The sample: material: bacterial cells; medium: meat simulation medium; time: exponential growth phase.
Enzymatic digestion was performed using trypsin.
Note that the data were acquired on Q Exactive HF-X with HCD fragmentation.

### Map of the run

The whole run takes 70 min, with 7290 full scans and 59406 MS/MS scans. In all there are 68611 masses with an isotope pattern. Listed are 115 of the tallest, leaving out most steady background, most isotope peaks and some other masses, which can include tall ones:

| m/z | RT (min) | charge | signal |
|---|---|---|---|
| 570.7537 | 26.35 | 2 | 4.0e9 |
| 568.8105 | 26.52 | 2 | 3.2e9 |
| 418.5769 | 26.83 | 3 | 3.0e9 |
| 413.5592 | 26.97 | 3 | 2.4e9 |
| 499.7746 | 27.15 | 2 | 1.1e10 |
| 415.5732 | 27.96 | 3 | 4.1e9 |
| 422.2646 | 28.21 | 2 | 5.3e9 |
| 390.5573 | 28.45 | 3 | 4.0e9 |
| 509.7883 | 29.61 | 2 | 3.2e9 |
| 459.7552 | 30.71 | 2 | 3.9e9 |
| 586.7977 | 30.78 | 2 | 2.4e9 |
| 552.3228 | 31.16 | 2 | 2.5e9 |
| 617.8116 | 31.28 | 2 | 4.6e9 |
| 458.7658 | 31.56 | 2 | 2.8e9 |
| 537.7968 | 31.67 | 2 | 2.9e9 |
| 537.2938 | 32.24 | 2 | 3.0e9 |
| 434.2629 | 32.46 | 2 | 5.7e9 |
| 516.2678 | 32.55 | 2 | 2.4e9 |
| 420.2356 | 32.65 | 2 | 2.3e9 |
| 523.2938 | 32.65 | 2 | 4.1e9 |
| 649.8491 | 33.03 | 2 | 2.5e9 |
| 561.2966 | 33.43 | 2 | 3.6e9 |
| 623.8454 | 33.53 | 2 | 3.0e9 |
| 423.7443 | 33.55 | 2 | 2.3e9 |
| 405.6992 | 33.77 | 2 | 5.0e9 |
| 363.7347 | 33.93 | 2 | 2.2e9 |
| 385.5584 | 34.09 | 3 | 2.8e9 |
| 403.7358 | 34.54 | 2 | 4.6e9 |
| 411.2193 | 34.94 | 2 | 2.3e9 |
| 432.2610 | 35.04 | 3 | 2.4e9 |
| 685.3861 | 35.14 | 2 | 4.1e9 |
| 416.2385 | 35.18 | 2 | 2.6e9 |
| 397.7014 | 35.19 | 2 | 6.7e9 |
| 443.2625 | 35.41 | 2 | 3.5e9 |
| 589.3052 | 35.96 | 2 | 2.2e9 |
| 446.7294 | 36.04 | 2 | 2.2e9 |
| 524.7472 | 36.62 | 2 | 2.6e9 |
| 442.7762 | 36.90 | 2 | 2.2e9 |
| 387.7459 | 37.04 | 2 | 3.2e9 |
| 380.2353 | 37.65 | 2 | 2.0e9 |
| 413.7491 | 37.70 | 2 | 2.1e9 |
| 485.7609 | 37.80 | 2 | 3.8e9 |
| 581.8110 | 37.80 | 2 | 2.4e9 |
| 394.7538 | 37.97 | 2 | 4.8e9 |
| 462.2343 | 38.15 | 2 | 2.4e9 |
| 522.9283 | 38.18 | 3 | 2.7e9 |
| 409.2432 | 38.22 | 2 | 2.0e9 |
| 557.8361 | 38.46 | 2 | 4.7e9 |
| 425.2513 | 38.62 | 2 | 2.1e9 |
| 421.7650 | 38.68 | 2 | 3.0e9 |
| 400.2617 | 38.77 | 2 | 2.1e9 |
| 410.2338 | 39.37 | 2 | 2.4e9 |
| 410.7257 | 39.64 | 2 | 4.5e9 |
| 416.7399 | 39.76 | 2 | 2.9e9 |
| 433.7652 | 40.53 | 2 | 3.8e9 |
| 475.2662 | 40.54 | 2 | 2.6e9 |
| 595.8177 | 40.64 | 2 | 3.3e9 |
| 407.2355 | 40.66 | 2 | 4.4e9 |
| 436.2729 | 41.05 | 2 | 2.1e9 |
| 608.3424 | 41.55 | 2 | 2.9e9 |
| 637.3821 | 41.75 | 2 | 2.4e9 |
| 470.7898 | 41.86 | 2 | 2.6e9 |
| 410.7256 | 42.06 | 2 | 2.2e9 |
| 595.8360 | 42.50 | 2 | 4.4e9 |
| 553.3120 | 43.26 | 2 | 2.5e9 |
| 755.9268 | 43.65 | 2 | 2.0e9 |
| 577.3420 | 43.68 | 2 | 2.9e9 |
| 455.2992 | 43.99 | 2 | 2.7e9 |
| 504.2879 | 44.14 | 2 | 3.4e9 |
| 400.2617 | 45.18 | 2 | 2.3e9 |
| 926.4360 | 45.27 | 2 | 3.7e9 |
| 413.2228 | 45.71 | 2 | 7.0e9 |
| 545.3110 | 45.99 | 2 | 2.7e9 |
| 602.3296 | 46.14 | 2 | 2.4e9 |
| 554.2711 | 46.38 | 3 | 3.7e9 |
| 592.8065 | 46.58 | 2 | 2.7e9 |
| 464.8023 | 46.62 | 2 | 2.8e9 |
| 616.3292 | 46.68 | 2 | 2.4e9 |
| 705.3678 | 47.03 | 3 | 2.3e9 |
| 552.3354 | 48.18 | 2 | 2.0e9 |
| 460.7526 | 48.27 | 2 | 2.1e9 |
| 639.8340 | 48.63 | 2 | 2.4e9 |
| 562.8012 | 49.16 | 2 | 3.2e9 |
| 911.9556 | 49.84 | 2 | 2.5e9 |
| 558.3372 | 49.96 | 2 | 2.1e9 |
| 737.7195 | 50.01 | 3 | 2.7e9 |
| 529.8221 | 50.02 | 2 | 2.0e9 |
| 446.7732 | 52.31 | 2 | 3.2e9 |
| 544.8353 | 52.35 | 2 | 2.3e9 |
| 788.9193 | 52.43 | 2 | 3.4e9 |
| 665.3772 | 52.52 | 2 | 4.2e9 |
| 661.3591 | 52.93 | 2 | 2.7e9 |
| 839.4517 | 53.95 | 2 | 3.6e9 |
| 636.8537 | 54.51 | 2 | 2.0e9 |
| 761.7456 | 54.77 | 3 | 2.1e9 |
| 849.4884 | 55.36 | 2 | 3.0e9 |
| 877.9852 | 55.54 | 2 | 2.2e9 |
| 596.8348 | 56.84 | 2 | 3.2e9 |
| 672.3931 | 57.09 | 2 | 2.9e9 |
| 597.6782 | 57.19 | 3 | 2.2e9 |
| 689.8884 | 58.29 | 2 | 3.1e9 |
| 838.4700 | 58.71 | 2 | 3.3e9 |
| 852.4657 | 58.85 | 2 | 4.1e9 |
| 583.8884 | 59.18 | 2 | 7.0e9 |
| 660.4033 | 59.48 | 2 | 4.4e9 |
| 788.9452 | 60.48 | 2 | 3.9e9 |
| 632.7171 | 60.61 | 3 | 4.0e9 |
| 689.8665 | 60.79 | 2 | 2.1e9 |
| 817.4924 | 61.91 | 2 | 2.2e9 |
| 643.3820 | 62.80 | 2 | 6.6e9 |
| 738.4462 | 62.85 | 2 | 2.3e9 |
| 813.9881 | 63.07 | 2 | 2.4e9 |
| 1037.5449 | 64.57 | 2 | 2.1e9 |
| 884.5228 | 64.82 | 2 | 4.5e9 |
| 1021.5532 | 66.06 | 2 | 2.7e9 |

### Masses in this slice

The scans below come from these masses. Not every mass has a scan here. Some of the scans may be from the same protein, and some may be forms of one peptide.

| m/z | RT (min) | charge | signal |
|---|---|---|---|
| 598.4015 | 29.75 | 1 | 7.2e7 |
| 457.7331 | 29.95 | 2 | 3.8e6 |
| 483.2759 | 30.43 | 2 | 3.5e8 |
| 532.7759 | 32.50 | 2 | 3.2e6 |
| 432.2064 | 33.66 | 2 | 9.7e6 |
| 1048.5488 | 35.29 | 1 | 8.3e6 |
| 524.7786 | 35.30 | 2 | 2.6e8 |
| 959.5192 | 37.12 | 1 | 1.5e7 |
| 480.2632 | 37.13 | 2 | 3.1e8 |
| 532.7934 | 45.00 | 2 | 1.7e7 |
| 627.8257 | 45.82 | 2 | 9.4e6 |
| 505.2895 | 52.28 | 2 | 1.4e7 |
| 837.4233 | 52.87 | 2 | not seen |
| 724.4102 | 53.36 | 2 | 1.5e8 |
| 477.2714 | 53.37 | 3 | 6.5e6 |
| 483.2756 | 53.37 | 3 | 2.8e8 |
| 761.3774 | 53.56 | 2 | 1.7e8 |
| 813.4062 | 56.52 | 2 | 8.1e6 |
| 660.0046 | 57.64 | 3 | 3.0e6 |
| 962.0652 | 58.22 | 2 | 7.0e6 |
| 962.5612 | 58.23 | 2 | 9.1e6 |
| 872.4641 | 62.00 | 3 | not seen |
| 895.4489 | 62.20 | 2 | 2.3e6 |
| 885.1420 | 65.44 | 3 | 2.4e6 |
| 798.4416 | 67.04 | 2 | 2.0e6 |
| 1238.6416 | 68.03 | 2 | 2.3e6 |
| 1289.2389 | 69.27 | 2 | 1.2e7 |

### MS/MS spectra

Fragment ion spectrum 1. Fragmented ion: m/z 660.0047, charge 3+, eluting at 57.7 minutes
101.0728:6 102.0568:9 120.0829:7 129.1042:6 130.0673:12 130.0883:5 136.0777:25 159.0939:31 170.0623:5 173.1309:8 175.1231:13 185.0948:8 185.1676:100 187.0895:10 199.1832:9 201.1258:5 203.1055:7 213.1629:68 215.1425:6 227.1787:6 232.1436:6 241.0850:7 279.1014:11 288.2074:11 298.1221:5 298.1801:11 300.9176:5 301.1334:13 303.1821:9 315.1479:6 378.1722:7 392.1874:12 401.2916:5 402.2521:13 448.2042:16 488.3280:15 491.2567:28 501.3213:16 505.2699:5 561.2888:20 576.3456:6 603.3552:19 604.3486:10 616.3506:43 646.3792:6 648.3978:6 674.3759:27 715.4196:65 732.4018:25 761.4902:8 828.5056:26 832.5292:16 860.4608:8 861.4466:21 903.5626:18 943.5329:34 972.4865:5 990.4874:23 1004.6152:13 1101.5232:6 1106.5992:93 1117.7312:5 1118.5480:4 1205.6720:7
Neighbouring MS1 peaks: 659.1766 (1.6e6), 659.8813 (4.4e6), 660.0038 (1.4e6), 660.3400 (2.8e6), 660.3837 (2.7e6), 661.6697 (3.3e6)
Shortlist:
- YHFLIWQEEEDSILR: near certain
Fragment matches: {"101.0728": "imm. Q", "102.0568": "imm. E", "120.0829": "imm. F", "136.0777": "imm. Y", "159.0939": "imm. W", "175.1231": "y1", "288.2074": "y2", "301.1334": "b2", "401.2916": "y3", "448.2042": "b3", "488.3280": "y4", "561.2888": "b4", "603.3552": "y5", "646.3792": "a5", "674.3759": "b5", "732.4018": "y6", "860.4608": "b6", "861.4466": "y7", "972.4865": "y8-H2O", "990.4874": "y8", "1101.5232": "y9-NH3", "1118.5480": "y9"}
Looks chimeric with: IVYDIVDVVAGR [z=2] - b2 213.1629, y2 232.1436, y3 303.1821, y4 402.2521, b4 491.2567, y5 501.3213, y6 616.3506, y7 715.4196, y8 828.5056, y9 943.5329, y10 1106.5992, y11 1205.6720

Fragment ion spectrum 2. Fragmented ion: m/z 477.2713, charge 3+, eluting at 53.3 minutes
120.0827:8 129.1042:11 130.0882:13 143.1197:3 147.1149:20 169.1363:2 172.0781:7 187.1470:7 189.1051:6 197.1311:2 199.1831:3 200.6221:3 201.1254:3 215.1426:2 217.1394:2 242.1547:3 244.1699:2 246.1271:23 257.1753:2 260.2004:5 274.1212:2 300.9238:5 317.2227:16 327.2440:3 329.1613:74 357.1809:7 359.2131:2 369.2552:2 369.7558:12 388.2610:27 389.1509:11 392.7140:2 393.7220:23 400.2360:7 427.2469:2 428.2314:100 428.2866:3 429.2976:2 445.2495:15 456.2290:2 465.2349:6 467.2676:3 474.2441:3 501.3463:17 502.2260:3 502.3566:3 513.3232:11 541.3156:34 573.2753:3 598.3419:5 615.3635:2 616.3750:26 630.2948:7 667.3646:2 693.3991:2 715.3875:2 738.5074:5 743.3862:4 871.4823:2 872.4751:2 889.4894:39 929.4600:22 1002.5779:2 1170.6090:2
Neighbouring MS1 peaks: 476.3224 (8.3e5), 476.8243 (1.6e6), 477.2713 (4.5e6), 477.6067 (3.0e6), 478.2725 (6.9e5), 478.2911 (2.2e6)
Shortlist:
- RGDVLGS(-h2o)FDIAGIK: very likely
Fragment matches: {"120.0827": "imm. F", "129.1042": "y1-H2O", "130.0882": "y1-NH3", "147.1149": "y1", "242.1547": "int. IAG", "260.2004": "y2", "274.1212": "int. GS(-h2o)F", "317.2227": "y3", "329.1613": "b3", "357.1809": "int. DIAG", "388.2610": "y4", "389.1509": "int. GS(-h2o)FD", "400.2360": "a4", "428.2314": "b4", "445.2495": "y9^2", "456.2290": "b9-H2O^2", "465.2349": "b9^2", "501.3463": "y5", "513.3232": "a5", "541.3156": "b5", "598.3419": "b6", "616.3750": "y6", "667.3646": "b7", "871.4823": "y9-H2O", "889.4894": "y9", "929.4600": "b9", "1002.5779": "y10", "1170.6090": "b12"}

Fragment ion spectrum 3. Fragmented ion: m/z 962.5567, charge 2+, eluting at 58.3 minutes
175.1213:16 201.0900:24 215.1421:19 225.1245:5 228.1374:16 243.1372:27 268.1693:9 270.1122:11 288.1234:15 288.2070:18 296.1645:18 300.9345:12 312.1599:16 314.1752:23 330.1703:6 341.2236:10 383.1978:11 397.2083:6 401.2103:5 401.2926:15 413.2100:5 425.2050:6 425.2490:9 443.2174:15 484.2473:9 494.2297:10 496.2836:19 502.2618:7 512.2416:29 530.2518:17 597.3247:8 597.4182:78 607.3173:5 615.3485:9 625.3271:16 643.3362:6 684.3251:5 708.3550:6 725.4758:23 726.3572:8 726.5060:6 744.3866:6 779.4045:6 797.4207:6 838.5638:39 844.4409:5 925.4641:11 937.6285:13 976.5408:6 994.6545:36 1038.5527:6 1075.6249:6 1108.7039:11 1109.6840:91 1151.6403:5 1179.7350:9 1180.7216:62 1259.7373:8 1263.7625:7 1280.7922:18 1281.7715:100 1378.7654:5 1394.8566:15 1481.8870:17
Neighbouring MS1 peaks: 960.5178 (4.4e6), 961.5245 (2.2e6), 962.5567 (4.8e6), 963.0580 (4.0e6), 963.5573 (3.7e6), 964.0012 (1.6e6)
Shortlist:
- ELAESITAN(deam)GVLQPVILR: near certain
Fragment matches: {"175.1213": "y1", "201.0900": "int. AE", "215.1421": "a2", "225.1245": "b2-H2O", "243.1372": "b2", "270.1122": "int. AES-H2O", "288.1234": "int. AES", "288.2070": "y2", "296.1645": "b3-H2O", "312.1599": "int. ESI-H2O", "314.1752": "b3", "330.1703": "int. ESI", "341.2236": "int. VLQ", "401.2103": "int. LAES", "401.2926": "y3", "425.2050": "b4-H2O", "443.2174": "b4", "512.2416": "b5-H2O", "530.2518": "b5", "597.4182": "y5", "625.3271": "b6-H2O", "643.3362": "b6", "725.4758": "y6", "744.3866": "b7", "797.4207": "b8-H2O", "838.5638": "y7", "937.6285": "y8", "994.6545": "y9", "1109.6840": "y10", "1180.7216": "y11", "1263.7625": "y12-H2O", "1281.7715": "y12", "1394.8566": "y13", "1481.8870": "y14"}

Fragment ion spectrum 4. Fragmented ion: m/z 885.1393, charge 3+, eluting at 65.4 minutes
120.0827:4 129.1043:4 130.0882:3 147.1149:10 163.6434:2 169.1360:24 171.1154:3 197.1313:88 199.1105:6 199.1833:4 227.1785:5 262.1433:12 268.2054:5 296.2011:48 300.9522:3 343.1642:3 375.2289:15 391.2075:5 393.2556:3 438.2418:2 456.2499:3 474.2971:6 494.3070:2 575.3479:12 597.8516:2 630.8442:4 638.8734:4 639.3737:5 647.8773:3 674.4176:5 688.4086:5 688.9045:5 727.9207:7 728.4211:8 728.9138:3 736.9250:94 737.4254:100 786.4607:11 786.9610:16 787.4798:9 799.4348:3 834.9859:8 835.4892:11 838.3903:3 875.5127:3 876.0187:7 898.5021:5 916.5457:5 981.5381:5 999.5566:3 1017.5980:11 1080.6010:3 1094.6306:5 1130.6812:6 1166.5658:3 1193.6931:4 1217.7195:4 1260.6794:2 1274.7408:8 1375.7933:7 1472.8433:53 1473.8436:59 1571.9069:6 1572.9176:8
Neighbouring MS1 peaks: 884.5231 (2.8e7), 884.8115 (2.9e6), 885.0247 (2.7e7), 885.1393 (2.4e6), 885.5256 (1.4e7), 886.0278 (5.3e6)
Shortlist: none found

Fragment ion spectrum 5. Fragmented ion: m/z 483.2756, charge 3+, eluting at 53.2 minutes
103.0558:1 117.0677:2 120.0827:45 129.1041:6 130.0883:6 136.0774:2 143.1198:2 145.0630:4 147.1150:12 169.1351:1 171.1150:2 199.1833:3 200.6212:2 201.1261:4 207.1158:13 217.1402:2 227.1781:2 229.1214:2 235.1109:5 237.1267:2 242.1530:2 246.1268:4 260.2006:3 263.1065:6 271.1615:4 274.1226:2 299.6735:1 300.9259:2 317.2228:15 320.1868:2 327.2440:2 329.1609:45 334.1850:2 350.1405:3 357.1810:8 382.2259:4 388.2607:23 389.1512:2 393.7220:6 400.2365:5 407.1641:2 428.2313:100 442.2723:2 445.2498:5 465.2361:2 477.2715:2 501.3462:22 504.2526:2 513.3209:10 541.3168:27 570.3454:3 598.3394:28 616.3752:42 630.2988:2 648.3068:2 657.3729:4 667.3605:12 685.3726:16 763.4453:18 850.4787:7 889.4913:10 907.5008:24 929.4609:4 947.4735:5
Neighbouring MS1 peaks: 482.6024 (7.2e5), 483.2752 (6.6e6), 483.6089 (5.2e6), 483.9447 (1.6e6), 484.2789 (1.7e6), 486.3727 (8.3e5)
Against scan 2, this peptide measures about 18.01 Da heavier. Recurring here: scan 2's b5, b6, y1, y2, y3, y4, y5 and y6. Moved by the same mass: scan 2's b7 to 685.3726, b9 to 947.4735, y9 to 907.5008.
Shortlist:
- RGDVLGSFDIAGIK: near certain
Fragment matches: {"117.0677": "int. GS-CO", "120.0827": "imm. F", "129.1041": "y1-H2O", "130.0883": "y1-NH3", "143.1198": "int. LG-CO", "145.0630": "int. GS", "147.1150": "y1", "171.1150": "int. LG", "201.1261": "int. DI-CO", "207.1158": "int. SF-CO", "229.1214": "int. DI", "235.1109": "int. SF", "242.1530": "int. IAG", "260.2006": "y2", "263.1065": "int. FD", "271.1615": "b5^2", "299.6735": "b6^2", "317.2228": "y3", "329.1609": "b3", "334.1850": "b7-H2O^2", "350.1405": "int. SFD", "357.1810": "int. DIAG", "382.2259": "y7^2", "388.2607": "y4", "400.2365": "a4", "407.1641": "int. GSFD", "428.2313": "b4", "445.2498": "y9-H2O^2", "465.2361": "b9-H2O^2", "477.2715": "prec-H2O^3", "501.3462": "y5", "513.3209": "a5", "541.3168": "b5", "570.3454": "a6", "598.3394": "b6", "616.3752": "y6", "657.3729": "a7", "667.3605": "b7-H2O", "685.3726": "b7", "763.4453": "y7", "850.4787": "y8", "889.4913": "y9-H2O", "907.5008": "y9", "929.4609": "b9-H2O", "947.4735": "b9"}

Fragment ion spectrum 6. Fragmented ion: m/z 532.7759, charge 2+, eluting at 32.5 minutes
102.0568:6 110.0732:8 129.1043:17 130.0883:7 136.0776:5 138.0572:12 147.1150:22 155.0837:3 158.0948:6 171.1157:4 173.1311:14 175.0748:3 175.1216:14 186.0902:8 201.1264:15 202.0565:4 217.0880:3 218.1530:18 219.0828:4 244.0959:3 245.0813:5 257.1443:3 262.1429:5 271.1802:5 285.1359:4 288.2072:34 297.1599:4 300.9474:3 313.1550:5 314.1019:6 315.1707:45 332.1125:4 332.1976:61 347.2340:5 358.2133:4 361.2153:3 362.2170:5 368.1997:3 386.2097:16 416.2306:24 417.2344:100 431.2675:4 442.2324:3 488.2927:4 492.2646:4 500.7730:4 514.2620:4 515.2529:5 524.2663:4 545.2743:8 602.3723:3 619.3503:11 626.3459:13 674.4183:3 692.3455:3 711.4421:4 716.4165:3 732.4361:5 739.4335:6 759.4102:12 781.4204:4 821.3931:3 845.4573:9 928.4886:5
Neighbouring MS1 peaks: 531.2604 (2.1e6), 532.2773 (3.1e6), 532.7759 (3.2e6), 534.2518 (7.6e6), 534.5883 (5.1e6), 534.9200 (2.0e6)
Shortlist:
- M(ox)NEEVVTVK: very likely
Fragment matches: {"130.0883": "y1-NH3", "147.1150": "y1", "347.2340": "y3", "500.7730": "prec-CH4SO^2", "674.4183": "y6"}

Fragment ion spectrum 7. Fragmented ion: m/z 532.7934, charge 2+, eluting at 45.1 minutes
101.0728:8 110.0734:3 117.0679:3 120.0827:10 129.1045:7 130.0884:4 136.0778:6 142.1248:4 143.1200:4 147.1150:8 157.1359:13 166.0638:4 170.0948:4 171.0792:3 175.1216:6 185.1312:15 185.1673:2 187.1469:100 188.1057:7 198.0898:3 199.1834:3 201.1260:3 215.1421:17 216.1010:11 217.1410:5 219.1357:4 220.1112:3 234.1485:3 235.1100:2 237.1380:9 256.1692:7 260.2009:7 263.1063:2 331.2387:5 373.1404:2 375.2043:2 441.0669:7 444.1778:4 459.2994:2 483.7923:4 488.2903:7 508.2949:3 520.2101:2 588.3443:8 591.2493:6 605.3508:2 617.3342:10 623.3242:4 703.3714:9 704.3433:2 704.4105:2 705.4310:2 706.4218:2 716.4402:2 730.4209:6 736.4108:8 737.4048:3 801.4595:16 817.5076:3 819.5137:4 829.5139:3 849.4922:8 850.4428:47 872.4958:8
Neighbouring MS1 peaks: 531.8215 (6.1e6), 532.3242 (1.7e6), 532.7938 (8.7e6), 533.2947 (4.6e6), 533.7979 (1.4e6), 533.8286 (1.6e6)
Shortlist:
- TIFDEQALK: near certain
Fragment matches: {"101.0728": "imm. Q", "120.0827": "imm. F", "129.1045": "y1-H2O", "130.0884": "y1-NH3", "147.1150": "y1", "157.1359": "int. AL-CO", "185.1312": "int. AL", "187.1469": "a2", "215.1421": "b2", "235.1100": "int. FD-CO", "260.2009": "y2", "263.1063": "int. FD", "331.2387": "y3", "373.1404": "int. DEQ", "444.1778": "int. DEQA", "459.2994": "y4", "520.2101": "int. FDEQ", "588.3443": "y5", "703.3714": "y6", "850.4428": "y7"}

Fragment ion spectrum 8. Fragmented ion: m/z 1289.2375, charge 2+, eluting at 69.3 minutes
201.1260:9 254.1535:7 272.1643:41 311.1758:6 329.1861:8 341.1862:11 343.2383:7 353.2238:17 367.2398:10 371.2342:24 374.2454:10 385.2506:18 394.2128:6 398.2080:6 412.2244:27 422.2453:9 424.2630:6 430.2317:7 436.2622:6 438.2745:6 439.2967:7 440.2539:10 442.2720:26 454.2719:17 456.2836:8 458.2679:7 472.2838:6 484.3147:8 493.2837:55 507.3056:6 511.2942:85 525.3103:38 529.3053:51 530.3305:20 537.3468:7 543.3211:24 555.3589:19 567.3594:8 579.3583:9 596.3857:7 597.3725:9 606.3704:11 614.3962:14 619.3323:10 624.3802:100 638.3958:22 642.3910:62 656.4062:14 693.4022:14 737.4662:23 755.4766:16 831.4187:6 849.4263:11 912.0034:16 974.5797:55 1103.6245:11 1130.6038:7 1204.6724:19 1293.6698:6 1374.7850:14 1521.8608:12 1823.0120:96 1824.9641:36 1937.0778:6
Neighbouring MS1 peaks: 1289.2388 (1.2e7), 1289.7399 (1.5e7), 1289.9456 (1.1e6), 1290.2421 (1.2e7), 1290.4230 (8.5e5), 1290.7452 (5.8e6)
Shortlist:
- SIAVSALIPGFFGITEPALYGVNLK: near certain
Fragment matches: {"201.1260": "b2", "254.1535": "b3-H2O", "272.1643": "b3", "329.1861": "int. AVSA", "343.2383": "a4", "353.2238": "b4-H2O", "371.2342": "b4", "374.2454": "y3", "385.2506": "int. SALI", "440.2539": "b5-H2O", "456.2836": "y4-NH3", "458.2679": "b5", "511.2942": "b6-H2O", "529.3053": "b6", "614.3962": "a7", "619.3323": "int. PGFFGI", "624.3802": "b7-H2O", "642.3910": "b7", "693.4022": "y6", "737.4662": "b8-H2O", "755.4766": "b8", "912.0034": "y17^2", "974.5797": "y9", "1103.6245": "y10", "1204.6724": "y11", "1374.7850": "y13", "1521.8608": "y14", "1823.0120": "y17"}

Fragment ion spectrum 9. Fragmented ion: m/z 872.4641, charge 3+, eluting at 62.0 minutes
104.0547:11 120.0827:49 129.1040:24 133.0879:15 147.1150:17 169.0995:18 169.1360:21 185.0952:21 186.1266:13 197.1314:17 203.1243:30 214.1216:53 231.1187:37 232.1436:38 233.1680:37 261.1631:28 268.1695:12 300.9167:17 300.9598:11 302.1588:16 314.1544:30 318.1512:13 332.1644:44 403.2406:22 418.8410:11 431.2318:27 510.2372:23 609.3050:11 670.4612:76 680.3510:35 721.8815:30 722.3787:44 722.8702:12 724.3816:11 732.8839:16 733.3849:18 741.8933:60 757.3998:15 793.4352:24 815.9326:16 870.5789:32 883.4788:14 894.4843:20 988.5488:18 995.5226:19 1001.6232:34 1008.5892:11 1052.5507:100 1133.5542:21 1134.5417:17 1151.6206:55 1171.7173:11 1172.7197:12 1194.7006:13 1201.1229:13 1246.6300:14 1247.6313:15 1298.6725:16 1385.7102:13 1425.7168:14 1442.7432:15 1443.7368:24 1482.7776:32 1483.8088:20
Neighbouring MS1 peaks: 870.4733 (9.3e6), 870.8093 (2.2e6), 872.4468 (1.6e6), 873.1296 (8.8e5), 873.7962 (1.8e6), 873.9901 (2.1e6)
Shortlist: unidentified

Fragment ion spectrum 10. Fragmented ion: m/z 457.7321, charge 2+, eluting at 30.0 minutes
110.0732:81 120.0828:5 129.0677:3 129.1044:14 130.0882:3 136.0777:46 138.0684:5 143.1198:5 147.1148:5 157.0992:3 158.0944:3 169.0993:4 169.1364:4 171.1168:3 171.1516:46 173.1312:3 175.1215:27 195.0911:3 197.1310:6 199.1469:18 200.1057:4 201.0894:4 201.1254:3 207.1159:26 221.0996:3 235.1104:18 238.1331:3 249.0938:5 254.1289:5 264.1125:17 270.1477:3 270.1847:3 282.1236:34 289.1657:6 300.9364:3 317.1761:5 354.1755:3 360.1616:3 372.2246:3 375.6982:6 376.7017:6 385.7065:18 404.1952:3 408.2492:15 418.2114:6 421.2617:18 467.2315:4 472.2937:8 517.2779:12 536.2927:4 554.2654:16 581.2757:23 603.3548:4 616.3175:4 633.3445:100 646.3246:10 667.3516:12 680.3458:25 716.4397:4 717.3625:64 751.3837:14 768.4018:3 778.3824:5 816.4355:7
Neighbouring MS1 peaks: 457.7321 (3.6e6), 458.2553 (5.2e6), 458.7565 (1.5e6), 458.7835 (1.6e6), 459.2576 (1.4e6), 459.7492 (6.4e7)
Shortlist:
- YAVYENR: very likely
Fragment matches: {"136.0777": "imm. Y", "158.0944": "y1-NH3", "175.1215": "y1", "207.1159": "a2", "235.1104": "b2", "289.1657": "y2", "418.2114": "y3", "581.2757": "y4", "680.3458": "y5", "751.3837": "y6"}

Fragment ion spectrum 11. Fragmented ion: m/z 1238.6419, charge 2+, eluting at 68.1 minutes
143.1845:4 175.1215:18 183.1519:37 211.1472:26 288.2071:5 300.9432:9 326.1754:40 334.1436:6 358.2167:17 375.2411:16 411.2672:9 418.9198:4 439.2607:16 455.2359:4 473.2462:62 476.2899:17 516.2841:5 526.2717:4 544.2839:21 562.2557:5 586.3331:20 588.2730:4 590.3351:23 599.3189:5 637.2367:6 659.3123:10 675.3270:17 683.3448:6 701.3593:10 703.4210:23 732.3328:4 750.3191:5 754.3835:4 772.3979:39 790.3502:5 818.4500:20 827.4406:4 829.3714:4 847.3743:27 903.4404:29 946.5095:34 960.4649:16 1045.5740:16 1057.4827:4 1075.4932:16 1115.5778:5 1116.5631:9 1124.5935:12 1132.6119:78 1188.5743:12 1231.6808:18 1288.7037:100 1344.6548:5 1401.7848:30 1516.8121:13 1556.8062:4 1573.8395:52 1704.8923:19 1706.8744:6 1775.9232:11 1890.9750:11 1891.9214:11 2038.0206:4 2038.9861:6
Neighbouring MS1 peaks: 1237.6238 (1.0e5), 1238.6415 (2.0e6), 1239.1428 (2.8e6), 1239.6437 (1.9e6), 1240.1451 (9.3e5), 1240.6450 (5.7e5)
Shortlist:
- LDPIFDAMGDIGVSVQDLNTSIR: near certain
Fragment matches: {"175.1215": "y1", "183.1519": "int. PI-CO", "211.1472": "int. PI", "288.2071": "y2", "326.1754": "b3", "334.1436": "int. FDA", "358.2167": "y3-NH3", "375.2411": "y3", "411.2672": "a4", "439.2607": "b4", "473.2462": "int. DPIF", "476.2899": "y4", "544.2839": "int. PIFDA", "586.3331": "b5", "590.3351": "y5", "675.3270": "int. PIFDAM", "683.3448": "b6-H2O", "701.3593": "b6", "703.4210": "y6", "754.3835": "b7-H2O", "772.3979": "b7", "818.4500": "y7", "903.4404": "b8", "946.5095": "y8", "960.4649": "b9", "1045.5740": "y9", "1057.4827": "b10-H2O", "1075.4932": "b10", "1115.5778": "y10-NH3", "1124.5935": "y21^2", "1132.6119": "y10", "1188.5743": "b11", "1231.6808": "y11", "1288.7037": "y12", "1401.7848": "y13", "1516.8121": "y14", "1556.8062": "y15-NH3", "1573.8395": "y15", "1704.8923": "y16", "1775.9232": "y17", "2038.0206": "y19"}

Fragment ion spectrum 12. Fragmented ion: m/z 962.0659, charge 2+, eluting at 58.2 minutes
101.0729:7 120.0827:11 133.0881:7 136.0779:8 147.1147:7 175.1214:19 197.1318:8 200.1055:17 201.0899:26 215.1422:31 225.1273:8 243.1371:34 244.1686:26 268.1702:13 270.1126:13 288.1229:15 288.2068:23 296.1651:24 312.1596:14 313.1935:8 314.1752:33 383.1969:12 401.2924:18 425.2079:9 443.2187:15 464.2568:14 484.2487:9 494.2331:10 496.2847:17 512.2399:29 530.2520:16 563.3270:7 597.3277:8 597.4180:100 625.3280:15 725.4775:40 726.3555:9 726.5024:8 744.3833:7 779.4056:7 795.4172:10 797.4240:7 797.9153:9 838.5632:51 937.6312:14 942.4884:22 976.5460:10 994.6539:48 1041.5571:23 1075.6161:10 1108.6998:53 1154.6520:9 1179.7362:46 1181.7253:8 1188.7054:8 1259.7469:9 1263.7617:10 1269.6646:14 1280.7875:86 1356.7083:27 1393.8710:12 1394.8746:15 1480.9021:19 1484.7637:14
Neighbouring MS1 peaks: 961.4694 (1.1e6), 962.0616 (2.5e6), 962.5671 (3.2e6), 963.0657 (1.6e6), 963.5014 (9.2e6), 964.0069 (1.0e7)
Compared with scan 3, the neutral mass is about 0.98 Da lighter. Shared peaks include that scan's y1, y2, y3, y5, y6, y7, y8 and y9. Shifted by that mass: that scan's y10 to 1108.6998, y11 to 1179.7362, y12 to 1280.7875, y13 to 1393.8710, y14 to 1480.9021.
Shortlist:
- ELAESITANGVLQPVILR: near certain
Fragment matches: {"101.0729": "imm. Q", "175.1214": "y1", "197.1318": "int. PV", "201.0899": "int. AE", "215.1422": "a2", "225.1273": "b2-H2O", "243.1371": "b2", "270.1126": "int. AES-H2O", "288.1229": "int. AES", "288.2068": "y2", "296.1651": "b3-H2O", "314.1752": "b3", "401.2924": "y3", "425.2079": "b4-H2O", "443.2187": "b4", "512.2399": "b5-H2O", "530.2520": "b5", "597.4180": "y5", "625.3280": "b6-H2O", "725.4775": "y6", "744.3833": "b7", "838.5632": "y7", "937.6312": "y8", "994.6539": "y9", "1108.6998": "y10", "1179.7362": "y11", "1263.7617": "y12-NH3", "1280.7875": "y12", "1393.8710": "y13", "1394.8746": "y13 isotope", "1480.9021": "y14"}

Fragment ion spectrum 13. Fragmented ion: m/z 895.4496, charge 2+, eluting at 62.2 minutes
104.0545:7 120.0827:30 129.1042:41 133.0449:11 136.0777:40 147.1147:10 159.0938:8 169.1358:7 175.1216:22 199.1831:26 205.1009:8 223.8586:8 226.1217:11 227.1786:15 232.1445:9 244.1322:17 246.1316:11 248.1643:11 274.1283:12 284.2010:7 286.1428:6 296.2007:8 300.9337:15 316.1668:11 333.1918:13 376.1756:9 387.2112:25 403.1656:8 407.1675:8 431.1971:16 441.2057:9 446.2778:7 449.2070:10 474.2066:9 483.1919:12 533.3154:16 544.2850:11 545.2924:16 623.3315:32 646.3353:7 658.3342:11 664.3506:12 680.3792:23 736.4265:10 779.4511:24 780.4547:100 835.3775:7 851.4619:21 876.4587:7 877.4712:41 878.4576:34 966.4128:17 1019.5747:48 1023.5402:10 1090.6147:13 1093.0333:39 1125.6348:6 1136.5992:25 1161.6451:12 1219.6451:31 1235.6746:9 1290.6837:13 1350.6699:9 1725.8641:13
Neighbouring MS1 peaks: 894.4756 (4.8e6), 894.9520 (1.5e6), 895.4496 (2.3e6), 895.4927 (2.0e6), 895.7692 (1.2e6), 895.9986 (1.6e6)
Shortlist:
- FGYDAVDGLDEFLVTK selected as M+1: very likely
Fragment matches: {"120.0827": "imm. F", "129.1042": "y1-H2O", "136.0777": "imm. Y", "147.1147": "y1", "205.1009": "b2", "248.1643": "y2", "483.1919": "b4", "736.4265": "y6", "851.4619": "y7", "1136.5992": "y10", "1235.6746": "y11"}

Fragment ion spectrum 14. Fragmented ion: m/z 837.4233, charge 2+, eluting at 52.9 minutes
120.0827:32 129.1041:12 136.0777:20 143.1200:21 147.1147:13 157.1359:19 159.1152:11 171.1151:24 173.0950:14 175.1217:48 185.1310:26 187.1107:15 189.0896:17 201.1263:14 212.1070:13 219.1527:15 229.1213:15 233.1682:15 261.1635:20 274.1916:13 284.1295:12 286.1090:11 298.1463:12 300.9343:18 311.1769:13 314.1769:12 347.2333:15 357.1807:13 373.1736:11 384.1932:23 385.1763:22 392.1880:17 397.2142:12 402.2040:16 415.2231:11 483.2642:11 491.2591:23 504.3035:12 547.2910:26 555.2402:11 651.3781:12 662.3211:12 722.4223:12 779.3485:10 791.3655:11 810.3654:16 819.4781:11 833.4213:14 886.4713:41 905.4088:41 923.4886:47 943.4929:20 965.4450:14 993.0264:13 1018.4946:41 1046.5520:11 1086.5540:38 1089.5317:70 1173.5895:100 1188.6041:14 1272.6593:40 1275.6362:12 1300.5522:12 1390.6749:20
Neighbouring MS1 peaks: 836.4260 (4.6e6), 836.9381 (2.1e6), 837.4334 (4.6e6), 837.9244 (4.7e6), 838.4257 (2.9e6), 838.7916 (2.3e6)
Shortlist:
- VSNTVSYSNAFMVVR: very likely
Fragment matches: {"120.0827": "imm. F", "136.0777": "imm. Y", "159.1152": "a2", "175.1217": "y1", "187.1107": "b2", "274.1916": "y2", "284.1295": "b3-NH3", "384.1932": "b4-H2O", "385.1763": "b4-NH3", "402.2040": "b4", "483.2642": "b5-H2O", "504.3035": "y4", "651.3781": "y5", "923.4886": "y8", "1086.5540": "y9", "1173.5895": "y10", "1272.6593": "y11"}

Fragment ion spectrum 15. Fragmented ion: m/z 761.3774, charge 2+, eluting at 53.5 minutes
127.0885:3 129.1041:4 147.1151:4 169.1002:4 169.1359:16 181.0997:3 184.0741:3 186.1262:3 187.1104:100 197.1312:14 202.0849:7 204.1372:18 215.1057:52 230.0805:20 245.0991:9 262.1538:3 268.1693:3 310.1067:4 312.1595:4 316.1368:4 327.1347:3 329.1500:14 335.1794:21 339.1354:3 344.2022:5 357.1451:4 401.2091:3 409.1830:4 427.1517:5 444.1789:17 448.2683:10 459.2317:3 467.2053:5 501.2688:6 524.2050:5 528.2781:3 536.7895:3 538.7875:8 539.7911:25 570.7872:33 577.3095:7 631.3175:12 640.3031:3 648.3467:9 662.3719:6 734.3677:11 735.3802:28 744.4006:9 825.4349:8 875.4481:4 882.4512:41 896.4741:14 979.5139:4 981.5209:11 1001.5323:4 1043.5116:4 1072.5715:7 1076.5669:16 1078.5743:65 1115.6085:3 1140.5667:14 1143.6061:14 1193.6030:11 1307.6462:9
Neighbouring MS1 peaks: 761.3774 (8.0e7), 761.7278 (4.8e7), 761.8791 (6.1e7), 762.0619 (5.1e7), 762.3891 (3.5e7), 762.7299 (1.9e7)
Shortlist:
- DVNDPVFSAEIMGK: near certain
Fragment matches: {"129.1041": "y1-H2O", "147.1151": "y1", "169.1359": "int. PV-CO", "186.1262": "y2-H2O", "187.1104": "a2", "197.1312": "int. PV", "202.0849": "int. ND-CO", "204.1372": "y2", "215.1057": "b2", "230.0805": "int. ND", "312.1595": "int. DPV", "327.1347": "int. NDP", "329.1500": "b3", "335.1794": "y3", "344.2022": "int. PVF", "401.2091": "int. SAEI", "427.1517": "b4-NH3", "444.1789": "b4", "448.2683": "y4", "459.2317": "int. DPVF", "524.2050": "b5-NH3", "539.7911": "y10^2", "577.3095": "y5", "631.3175": "y6-NH3", "640.3031": "b6", "648.3467": "y6", "735.3802": "y7", "882.4512": "y8", "981.5209": "y9", "1078.5743": "y10", "1193.6030": "y11", "1307.6462": "y12"}
Looks chimeric with: ANSGHPGLPLGAAPM(ox)AYTLWSR [z=3] - y2 262.1538, b5 467.2053, y5 662.3719, b8 734.3677, y6 825.4349, y7 896.4741, b11 1001.5323, y8 1043.5116, b12 1072.5715, y9 1140.5667, b13 1143.6061

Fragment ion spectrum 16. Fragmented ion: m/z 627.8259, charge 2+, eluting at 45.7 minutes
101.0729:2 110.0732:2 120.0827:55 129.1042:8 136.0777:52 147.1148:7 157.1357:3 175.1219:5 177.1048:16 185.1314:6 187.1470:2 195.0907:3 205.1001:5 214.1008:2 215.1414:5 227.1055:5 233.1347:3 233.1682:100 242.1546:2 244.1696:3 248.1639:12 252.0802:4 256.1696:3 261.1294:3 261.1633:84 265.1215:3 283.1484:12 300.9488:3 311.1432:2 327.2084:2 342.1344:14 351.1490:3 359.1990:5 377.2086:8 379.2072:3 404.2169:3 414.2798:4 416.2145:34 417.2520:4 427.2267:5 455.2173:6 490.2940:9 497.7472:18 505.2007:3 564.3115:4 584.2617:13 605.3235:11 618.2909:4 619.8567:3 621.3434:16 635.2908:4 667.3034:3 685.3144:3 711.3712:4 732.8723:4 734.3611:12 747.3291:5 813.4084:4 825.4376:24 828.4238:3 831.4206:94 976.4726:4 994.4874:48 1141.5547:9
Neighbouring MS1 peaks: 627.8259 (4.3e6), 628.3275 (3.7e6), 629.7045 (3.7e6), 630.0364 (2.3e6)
Shortlist:
- IFYPEDIETK: near certain
Fragment matches: {"120.0827": "imm. F", "129.1042": "y1-H2O", "136.0777": "imm. Y", "147.1148": "y1", "227.1055": "int. PE", "233.1682": "a2", "248.1639": "y2", "261.1294": "int. YP", "261.1633": "b2", "283.1484": "int. FY-CO", "311.1432": "int. FY", "342.1344": "int. PED", "359.1990": "y3-H2O", "377.2086": "y3", "416.2145": "y7^2", "455.2173": "int. PEDI", "490.2940": "y4", "497.7472": "y8^2", "505.2007": "int. YPED", "584.2617": "int. PEDIE", "605.3235": "y5", "685.3144": "int. PEDIET", "734.3611": "y6", "813.4084": "y7-H2O", "831.4206": "y7", "976.4726": "y8-H2O", "994.4874": "y8", "1141.5547": "y9"}

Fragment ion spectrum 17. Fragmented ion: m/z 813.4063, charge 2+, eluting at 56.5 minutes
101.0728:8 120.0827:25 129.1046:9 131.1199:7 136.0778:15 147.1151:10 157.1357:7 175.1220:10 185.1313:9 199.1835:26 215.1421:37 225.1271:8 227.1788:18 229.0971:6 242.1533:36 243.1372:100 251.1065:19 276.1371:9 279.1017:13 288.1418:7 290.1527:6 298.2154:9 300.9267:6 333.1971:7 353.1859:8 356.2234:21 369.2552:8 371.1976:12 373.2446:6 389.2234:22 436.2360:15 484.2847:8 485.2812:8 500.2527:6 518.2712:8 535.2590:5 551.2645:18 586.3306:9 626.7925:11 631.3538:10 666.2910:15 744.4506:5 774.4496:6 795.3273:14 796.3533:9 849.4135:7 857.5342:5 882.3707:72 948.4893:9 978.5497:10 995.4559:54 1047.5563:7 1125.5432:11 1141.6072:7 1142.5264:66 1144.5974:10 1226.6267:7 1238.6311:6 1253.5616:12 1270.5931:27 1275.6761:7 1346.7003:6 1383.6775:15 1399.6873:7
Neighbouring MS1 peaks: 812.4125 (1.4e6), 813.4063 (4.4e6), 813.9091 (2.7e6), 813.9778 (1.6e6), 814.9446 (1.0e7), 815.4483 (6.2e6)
Shortlist:
- IEIQFLSEDDFNR: near certain
Fragment matches: {"101.0728": "imm. Q", "120.0827": "imm. F", "175.1220": "y1", "215.1421": "a2", "225.1271": "b2-H2O", "242.1533": "int. IQ", "243.1372": "b2", "276.1371": "int. QF", "353.1859": "int. EIQ-H2O", "356.2234": "b3", "371.1976": "int. EIQ", "389.2234": "int. IQF", "436.2360": "y3", "484.2847": "b4", "518.2712": "int. EIQF", "551.2645": "y4", "626.7925": "y10-H2O^2", "631.3538": "b5", "666.2910": "y5", "882.3707": "y7", "995.4559": "y8", "1142.5264": "y9", "1253.5616": "y10-NH3", "1270.5931": "y10", "1383.6775": "y11"}

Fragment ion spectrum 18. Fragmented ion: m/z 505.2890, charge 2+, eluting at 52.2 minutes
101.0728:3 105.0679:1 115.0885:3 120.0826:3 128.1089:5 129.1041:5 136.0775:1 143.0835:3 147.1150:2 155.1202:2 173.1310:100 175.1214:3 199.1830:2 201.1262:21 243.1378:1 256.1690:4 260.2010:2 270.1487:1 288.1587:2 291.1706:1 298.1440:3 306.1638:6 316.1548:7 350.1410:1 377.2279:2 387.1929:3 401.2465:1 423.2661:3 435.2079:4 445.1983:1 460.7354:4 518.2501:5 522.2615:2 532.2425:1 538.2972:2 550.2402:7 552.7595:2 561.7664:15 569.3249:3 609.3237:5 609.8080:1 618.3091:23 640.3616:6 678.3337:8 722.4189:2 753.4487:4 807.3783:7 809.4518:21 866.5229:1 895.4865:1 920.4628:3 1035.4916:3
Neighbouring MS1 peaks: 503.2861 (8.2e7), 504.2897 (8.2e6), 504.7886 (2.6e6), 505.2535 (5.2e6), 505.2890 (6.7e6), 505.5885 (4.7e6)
Shortlist:
- TVSLADYLK: near certain
Fragment matches: {"129.1041": "y1-H2O", "136.0775": "imm. Y", "147.1150": "y1", "173.1310": "a2", "201.1262": "b2", "260.2010": "y2", "270.1487": "b3-H2O", "288.1587": "b3", "350.1410": "int. ADY", "387.1929": "int. SLAD", "401.2465": "b4", "423.2661": "y3", "538.2972": "y4", "722.4189": "y6", "809.4518": "y7"}

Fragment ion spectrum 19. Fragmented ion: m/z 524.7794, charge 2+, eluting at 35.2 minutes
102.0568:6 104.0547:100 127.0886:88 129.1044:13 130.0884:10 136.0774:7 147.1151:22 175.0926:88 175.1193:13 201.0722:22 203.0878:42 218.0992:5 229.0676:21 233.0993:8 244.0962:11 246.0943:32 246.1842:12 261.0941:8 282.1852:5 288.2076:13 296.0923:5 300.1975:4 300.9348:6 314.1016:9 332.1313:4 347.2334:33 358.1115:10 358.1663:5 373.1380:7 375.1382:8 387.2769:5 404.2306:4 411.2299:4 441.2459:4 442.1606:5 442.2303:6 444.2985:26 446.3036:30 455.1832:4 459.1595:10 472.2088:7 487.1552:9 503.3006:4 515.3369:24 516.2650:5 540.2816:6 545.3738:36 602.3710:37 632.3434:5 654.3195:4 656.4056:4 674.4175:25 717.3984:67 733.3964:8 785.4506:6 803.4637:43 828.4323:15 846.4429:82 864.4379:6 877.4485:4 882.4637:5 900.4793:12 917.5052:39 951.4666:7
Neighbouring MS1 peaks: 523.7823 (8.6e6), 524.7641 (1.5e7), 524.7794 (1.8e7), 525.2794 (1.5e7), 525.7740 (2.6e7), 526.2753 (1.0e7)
Against scan 6, this peptide measures about 15.99 Da lighter. The peaks in common include that scan's y1, y3 and y6.
Shortlist:
- MNEEVVTVK: near certain
Fragment matches: {"102.0568": "imm. E", "104.0547": "imm. M", "129.1044": "y1-H2O", "130.0884": "y1-NH3", "147.1151": "y1", "218.0992": "a2", "229.0676": "b2-NH3", "246.0943": "b2", "246.1842": "y2", "282.1852": "int. VVT-H2O", "300.1975": "int. VVT", "347.2334": "y3", "358.1115": "b3-NH3", "358.1663": "int. EEV", "373.1380": "int. NEE", "375.1382": "b3", "446.3036": "y4", "472.2088": "int. NEEV", "487.1552": "b4-NH3", "516.2650": "prec-NH3^2", "545.3738": "y5", "656.4056": "y6-H2O", "674.4175": "y6", "785.4506": "y7-H2O", "803.4637": "y7", "900.4793": "y8-NH3", "917.5052": "y8"}
Looks chimeric with: VSMTEVAGTR [z=2] - y4 404.2306, y5 503.3006, y6 632.3434, y7 733.3964, y8 864.4379, y9 951.4666

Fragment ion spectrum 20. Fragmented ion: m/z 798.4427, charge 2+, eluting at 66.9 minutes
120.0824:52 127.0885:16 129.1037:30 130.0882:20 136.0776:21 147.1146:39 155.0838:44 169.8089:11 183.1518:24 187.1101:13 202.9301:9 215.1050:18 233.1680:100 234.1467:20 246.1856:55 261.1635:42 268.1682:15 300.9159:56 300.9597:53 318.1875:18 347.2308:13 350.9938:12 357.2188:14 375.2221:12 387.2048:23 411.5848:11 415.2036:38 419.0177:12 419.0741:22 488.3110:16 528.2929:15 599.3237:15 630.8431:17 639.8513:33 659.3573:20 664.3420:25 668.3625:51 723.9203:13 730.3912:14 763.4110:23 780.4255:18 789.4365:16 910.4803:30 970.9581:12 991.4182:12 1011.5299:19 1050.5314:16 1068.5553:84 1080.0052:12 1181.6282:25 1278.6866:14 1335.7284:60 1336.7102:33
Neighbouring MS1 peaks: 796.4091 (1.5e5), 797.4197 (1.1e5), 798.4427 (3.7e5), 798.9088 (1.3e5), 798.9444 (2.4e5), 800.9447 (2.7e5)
Shortlist:
- FIGPLGTFVGEMISK: near certain
Fragment matches: {"120.0824": "imm. F", "127.0885": "int. GP-CO", "129.1037": "y1-H2O", "130.0882": "y1-NH3", "147.1146": "y1", "155.0838": "int. GP", "233.1680": "a2", "234.1467": "y2", "261.1635": "b2", "268.1682": "int. IGP", "318.1875": "b3", "347.2308": "y3", "630.8431": "y12-H2O^2", "639.8513": "y12^2", "659.3573": "y13-H2O^2", "664.3420": "y6", "668.3625": "y13^2", "763.4110": "y7", "789.4365": "prec-H2O^2", "910.4803": "y8", "1011.5299": "y9", "1050.5314": "y10-H2O", "1068.5553": "y10", "1181.6282": "y11", "1278.6866": "y12", "1335.7284": "y13"}

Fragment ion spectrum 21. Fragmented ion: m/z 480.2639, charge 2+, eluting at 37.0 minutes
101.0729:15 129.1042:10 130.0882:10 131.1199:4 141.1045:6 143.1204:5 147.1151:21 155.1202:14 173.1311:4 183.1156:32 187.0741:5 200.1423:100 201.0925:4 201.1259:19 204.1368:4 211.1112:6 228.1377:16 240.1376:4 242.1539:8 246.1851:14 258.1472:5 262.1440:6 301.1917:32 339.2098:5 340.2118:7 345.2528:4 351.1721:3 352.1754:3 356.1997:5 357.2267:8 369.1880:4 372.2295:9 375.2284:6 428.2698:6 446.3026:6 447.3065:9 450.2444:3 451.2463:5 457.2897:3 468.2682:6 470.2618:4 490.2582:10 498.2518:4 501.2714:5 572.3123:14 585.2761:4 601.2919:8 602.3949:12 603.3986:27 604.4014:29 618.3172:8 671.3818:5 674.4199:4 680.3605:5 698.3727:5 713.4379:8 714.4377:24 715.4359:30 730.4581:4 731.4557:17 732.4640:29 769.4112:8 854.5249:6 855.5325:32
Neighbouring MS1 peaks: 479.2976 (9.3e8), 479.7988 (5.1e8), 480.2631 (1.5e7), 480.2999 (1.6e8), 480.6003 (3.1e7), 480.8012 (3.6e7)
Shortlist:
- EVLQDIDK: very likely
Fragment matches: {"101.0729": "imm. Q", "129.1042": "y1-H2O", "130.0882": "y1-NH3", "147.1151": "y1", "201.1259": "a2", "211.1112": "b2-H2O", "262.1440": "y2", "375.2284": "y3", "470.2618": "b4", "490.2582": "y4", "601.2919": "y5-NH3", "618.3172": "y5", "680.3605": "b6-H2O", "698.3727": "b6"}
Looks chimeric with: FAHAASLAVAEAPGK [z=3] - y2 204.1368, y3 301.1917, y4 372.2295, b5 498.2518, y5 501.2714, y6 572.3123, y7 671.3818, b8 769.4112

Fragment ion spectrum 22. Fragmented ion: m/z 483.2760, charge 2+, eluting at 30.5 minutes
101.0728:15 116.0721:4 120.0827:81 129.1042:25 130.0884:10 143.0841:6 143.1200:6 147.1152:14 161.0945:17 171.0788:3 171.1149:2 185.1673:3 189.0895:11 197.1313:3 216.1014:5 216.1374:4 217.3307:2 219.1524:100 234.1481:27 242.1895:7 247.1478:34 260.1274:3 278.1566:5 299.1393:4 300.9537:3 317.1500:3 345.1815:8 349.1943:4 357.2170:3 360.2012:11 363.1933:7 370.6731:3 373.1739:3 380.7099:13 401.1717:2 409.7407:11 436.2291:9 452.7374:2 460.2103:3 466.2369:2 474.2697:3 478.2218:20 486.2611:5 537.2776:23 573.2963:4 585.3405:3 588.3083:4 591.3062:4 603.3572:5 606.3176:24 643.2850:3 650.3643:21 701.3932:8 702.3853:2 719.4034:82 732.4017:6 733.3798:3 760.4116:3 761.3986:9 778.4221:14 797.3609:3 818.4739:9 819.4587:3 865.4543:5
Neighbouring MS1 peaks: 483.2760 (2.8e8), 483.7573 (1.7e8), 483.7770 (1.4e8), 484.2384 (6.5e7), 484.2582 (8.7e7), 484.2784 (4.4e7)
Shortlist:
- FVLKDESK: near certain
Fragment matches: {"120.0827": "imm. F", "129.1042": "y1-H2O", "130.0884": "y1-NH3", "147.1152": "y1", "216.1374": "y2-H2O", "219.1524": "a2", "234.1481": "y2", "242.1895": "int. LK", "247.1478": "b2", "345.1815": "y3-H2O", "357.2170": "int. LKD", "360.2012": "y6^2", "363.1933": "y3", "373.1739": "int. KDE", "409.7407": "y7^2", "460.2103": "y4-H2O", "474.2697": "prec-H2O^2", "478.2218": "y4", "486.2611": "int. LKDE", "588.3083": "y5-H2O", "603.3572": "b5", "606.3176": "y5", "701.3932": "y6-H2O", "719.4034": "y6", "732.4017": "b6", "818.4739": "y7"}

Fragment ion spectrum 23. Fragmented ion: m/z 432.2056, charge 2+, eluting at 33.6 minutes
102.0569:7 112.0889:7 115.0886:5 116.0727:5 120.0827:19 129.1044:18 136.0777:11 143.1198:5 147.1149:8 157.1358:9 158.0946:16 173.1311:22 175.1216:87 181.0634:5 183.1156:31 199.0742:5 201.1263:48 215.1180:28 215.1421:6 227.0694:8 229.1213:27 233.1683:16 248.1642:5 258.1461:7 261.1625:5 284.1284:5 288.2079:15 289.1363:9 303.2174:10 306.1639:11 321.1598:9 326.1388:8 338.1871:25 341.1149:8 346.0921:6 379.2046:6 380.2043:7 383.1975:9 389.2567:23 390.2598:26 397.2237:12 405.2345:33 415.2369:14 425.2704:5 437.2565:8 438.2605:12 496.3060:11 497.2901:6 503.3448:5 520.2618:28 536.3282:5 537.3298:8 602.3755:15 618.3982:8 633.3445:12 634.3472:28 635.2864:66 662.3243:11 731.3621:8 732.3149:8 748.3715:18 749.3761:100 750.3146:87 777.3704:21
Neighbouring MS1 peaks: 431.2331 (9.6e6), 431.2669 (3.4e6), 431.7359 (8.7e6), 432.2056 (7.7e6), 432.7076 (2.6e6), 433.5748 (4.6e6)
Shortlist:
- LDDDVMR: near certain
Fragment matches: {"112.0889": "imm. R-NH3", "158.0946": "y1-NH3", "175.1216": "y1", "201.1263": "a2", "229.1213": "b2", "289.1363": "y2-NH3", "306.1639": "y2", "326.1388": "b3-H2O", "346.0921": "int. DDD", "405.2345": "y3", "520.2618": "y4", "635.2864": "y5", "732.3149": "y6-H2O", "750.3146": "y6"}

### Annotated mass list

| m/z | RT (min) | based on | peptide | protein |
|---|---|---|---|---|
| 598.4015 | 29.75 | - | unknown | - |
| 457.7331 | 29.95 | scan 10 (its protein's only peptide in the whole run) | YAVYENR | Phage portal protein (A0A291BW59) (rests on one peptide) |
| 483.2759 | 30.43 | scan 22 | FVLKDESK | PTS beta-glucoside transporter subunit EIIBCA (A0A1D2LFM2) |
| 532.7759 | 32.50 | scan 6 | M(ox)NEEVVTVK | PTS beta-glucoside transporter subunit EIIBCA (A0A1D2LFM2) |
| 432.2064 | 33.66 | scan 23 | LDDDVMR | ywfO |
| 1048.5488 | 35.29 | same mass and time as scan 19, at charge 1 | MNEEVVTVK | PTS beta-glucoside transporter subunit EIIBCA (A0A1D2LFM2) |
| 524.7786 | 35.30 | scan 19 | MNEEVVTVK | PTS beta-glucoside transporter subunit EIIBCA (A0A1D2LFM2) |
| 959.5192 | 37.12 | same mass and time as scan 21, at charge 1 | EVLQDIDK | PTS beta-glucoside transporter subunit EIIBCA (A0A1D2LFM2) |
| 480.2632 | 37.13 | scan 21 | EVLQDIDK | PTS beta-glucoside transporter subunit EIIBCA (A0A1D2LFM2) |
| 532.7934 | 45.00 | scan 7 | TIFDEQALK | parB |
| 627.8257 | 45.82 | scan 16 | IFYPEDIETK | ywfO |
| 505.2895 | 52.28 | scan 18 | TVSLADYLK | ywfO |
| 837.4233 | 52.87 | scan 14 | VSNTVSYSNAFMVVR | DUF948 domain-containing protein (A0A1D2JX49) |
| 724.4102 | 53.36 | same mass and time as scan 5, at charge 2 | RGDVLGSFDIAGIK | PTS beta-glucoside transporter subunit EIIBCA (A0A1D2LFM2) |
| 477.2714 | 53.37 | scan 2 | RGDVLGS(-h2o)FDIAGIK | PTS beta-glucoside transporter subunit EIIBCA (A0A1D2LFM2) |
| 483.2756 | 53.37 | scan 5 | RGDVLGSFDIAGIK | PTS beta-glucoside transporter subunit EIIBCA (A0A1D2LFM2) |
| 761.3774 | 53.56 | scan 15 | DVNDPVFSAEIMGK | PTS beta-glucoside transporter subunit EIIBCA (A0A1D2LFM2) |
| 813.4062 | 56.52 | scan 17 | IEIQFLSEDDFNR | parB |
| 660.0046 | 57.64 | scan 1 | YHFLIWQEEEDSILR | ywfO |
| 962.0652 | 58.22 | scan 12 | ELAESITANGVLQPVILR | parB |
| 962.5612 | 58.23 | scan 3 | ELAESITAN(deam)GVLQPVILR | parB |
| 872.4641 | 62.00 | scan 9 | unknown | - |
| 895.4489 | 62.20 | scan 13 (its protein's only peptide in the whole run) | FGYDAVDGLDEFLVTK selected as M+1 | Phage portal protein (A0A291BW59) (rests on one peptide) |
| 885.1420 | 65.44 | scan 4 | unknown | - |
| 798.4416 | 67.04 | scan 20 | FIGPLGTFVGEMISK | PTS beta-glucoside transporter subunit EIIBCA (A0A1D2LFM2) |
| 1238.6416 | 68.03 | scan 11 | LDPIFDAMGDIGVSVQDLNTSIR | DUF948 domain-containing protein (A0A1D2JX49) |
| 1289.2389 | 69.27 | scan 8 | SIAVSALIPGFFGITEPALYGVNLK | PTS beta-glucoside transporter subunit EIIBCA (A0A1D2LFM2) |

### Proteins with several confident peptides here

- Scans 1, 16, 18 and 23: 4 peptides of HD domain-containing protein (ywfO, A0A1D2L269). These scans cover residues 277-307 and 406-415 of its 436 residues.
- Scans 2, 5, 6, 8, 15, 19, 20, 21 and 22: 7 peptides of PTS beta-glucoside transporter subunit EIIBCA (CNY62_04810, A0A1D2LFM2). These scans cover residues 34-41, 45-52, 261-275, 352-376, 489-502, 569-582 and 614-622 of its 622 residues.
- Scans 3, 7, 12 and 17: 3 peptides of Chromosome partitioning protein ParB (parB, A0A1D2LMS2). These scans cover residues 41-67 and 264-276 of its 285 residues.
- Scans 10 and 13: 2 peptides of Phage portal protein (CNY62_02475, A0A291BW59). These scans cover residues 120-126 and 361-376 of its 392 residues.
- Scans 11 and 14: 2 peptides of DUF948 domain-containing protein (BTBSAS_200006, A0A1D2JX49). These scans cover residues 76-98 and 115-129 of its 142 residues.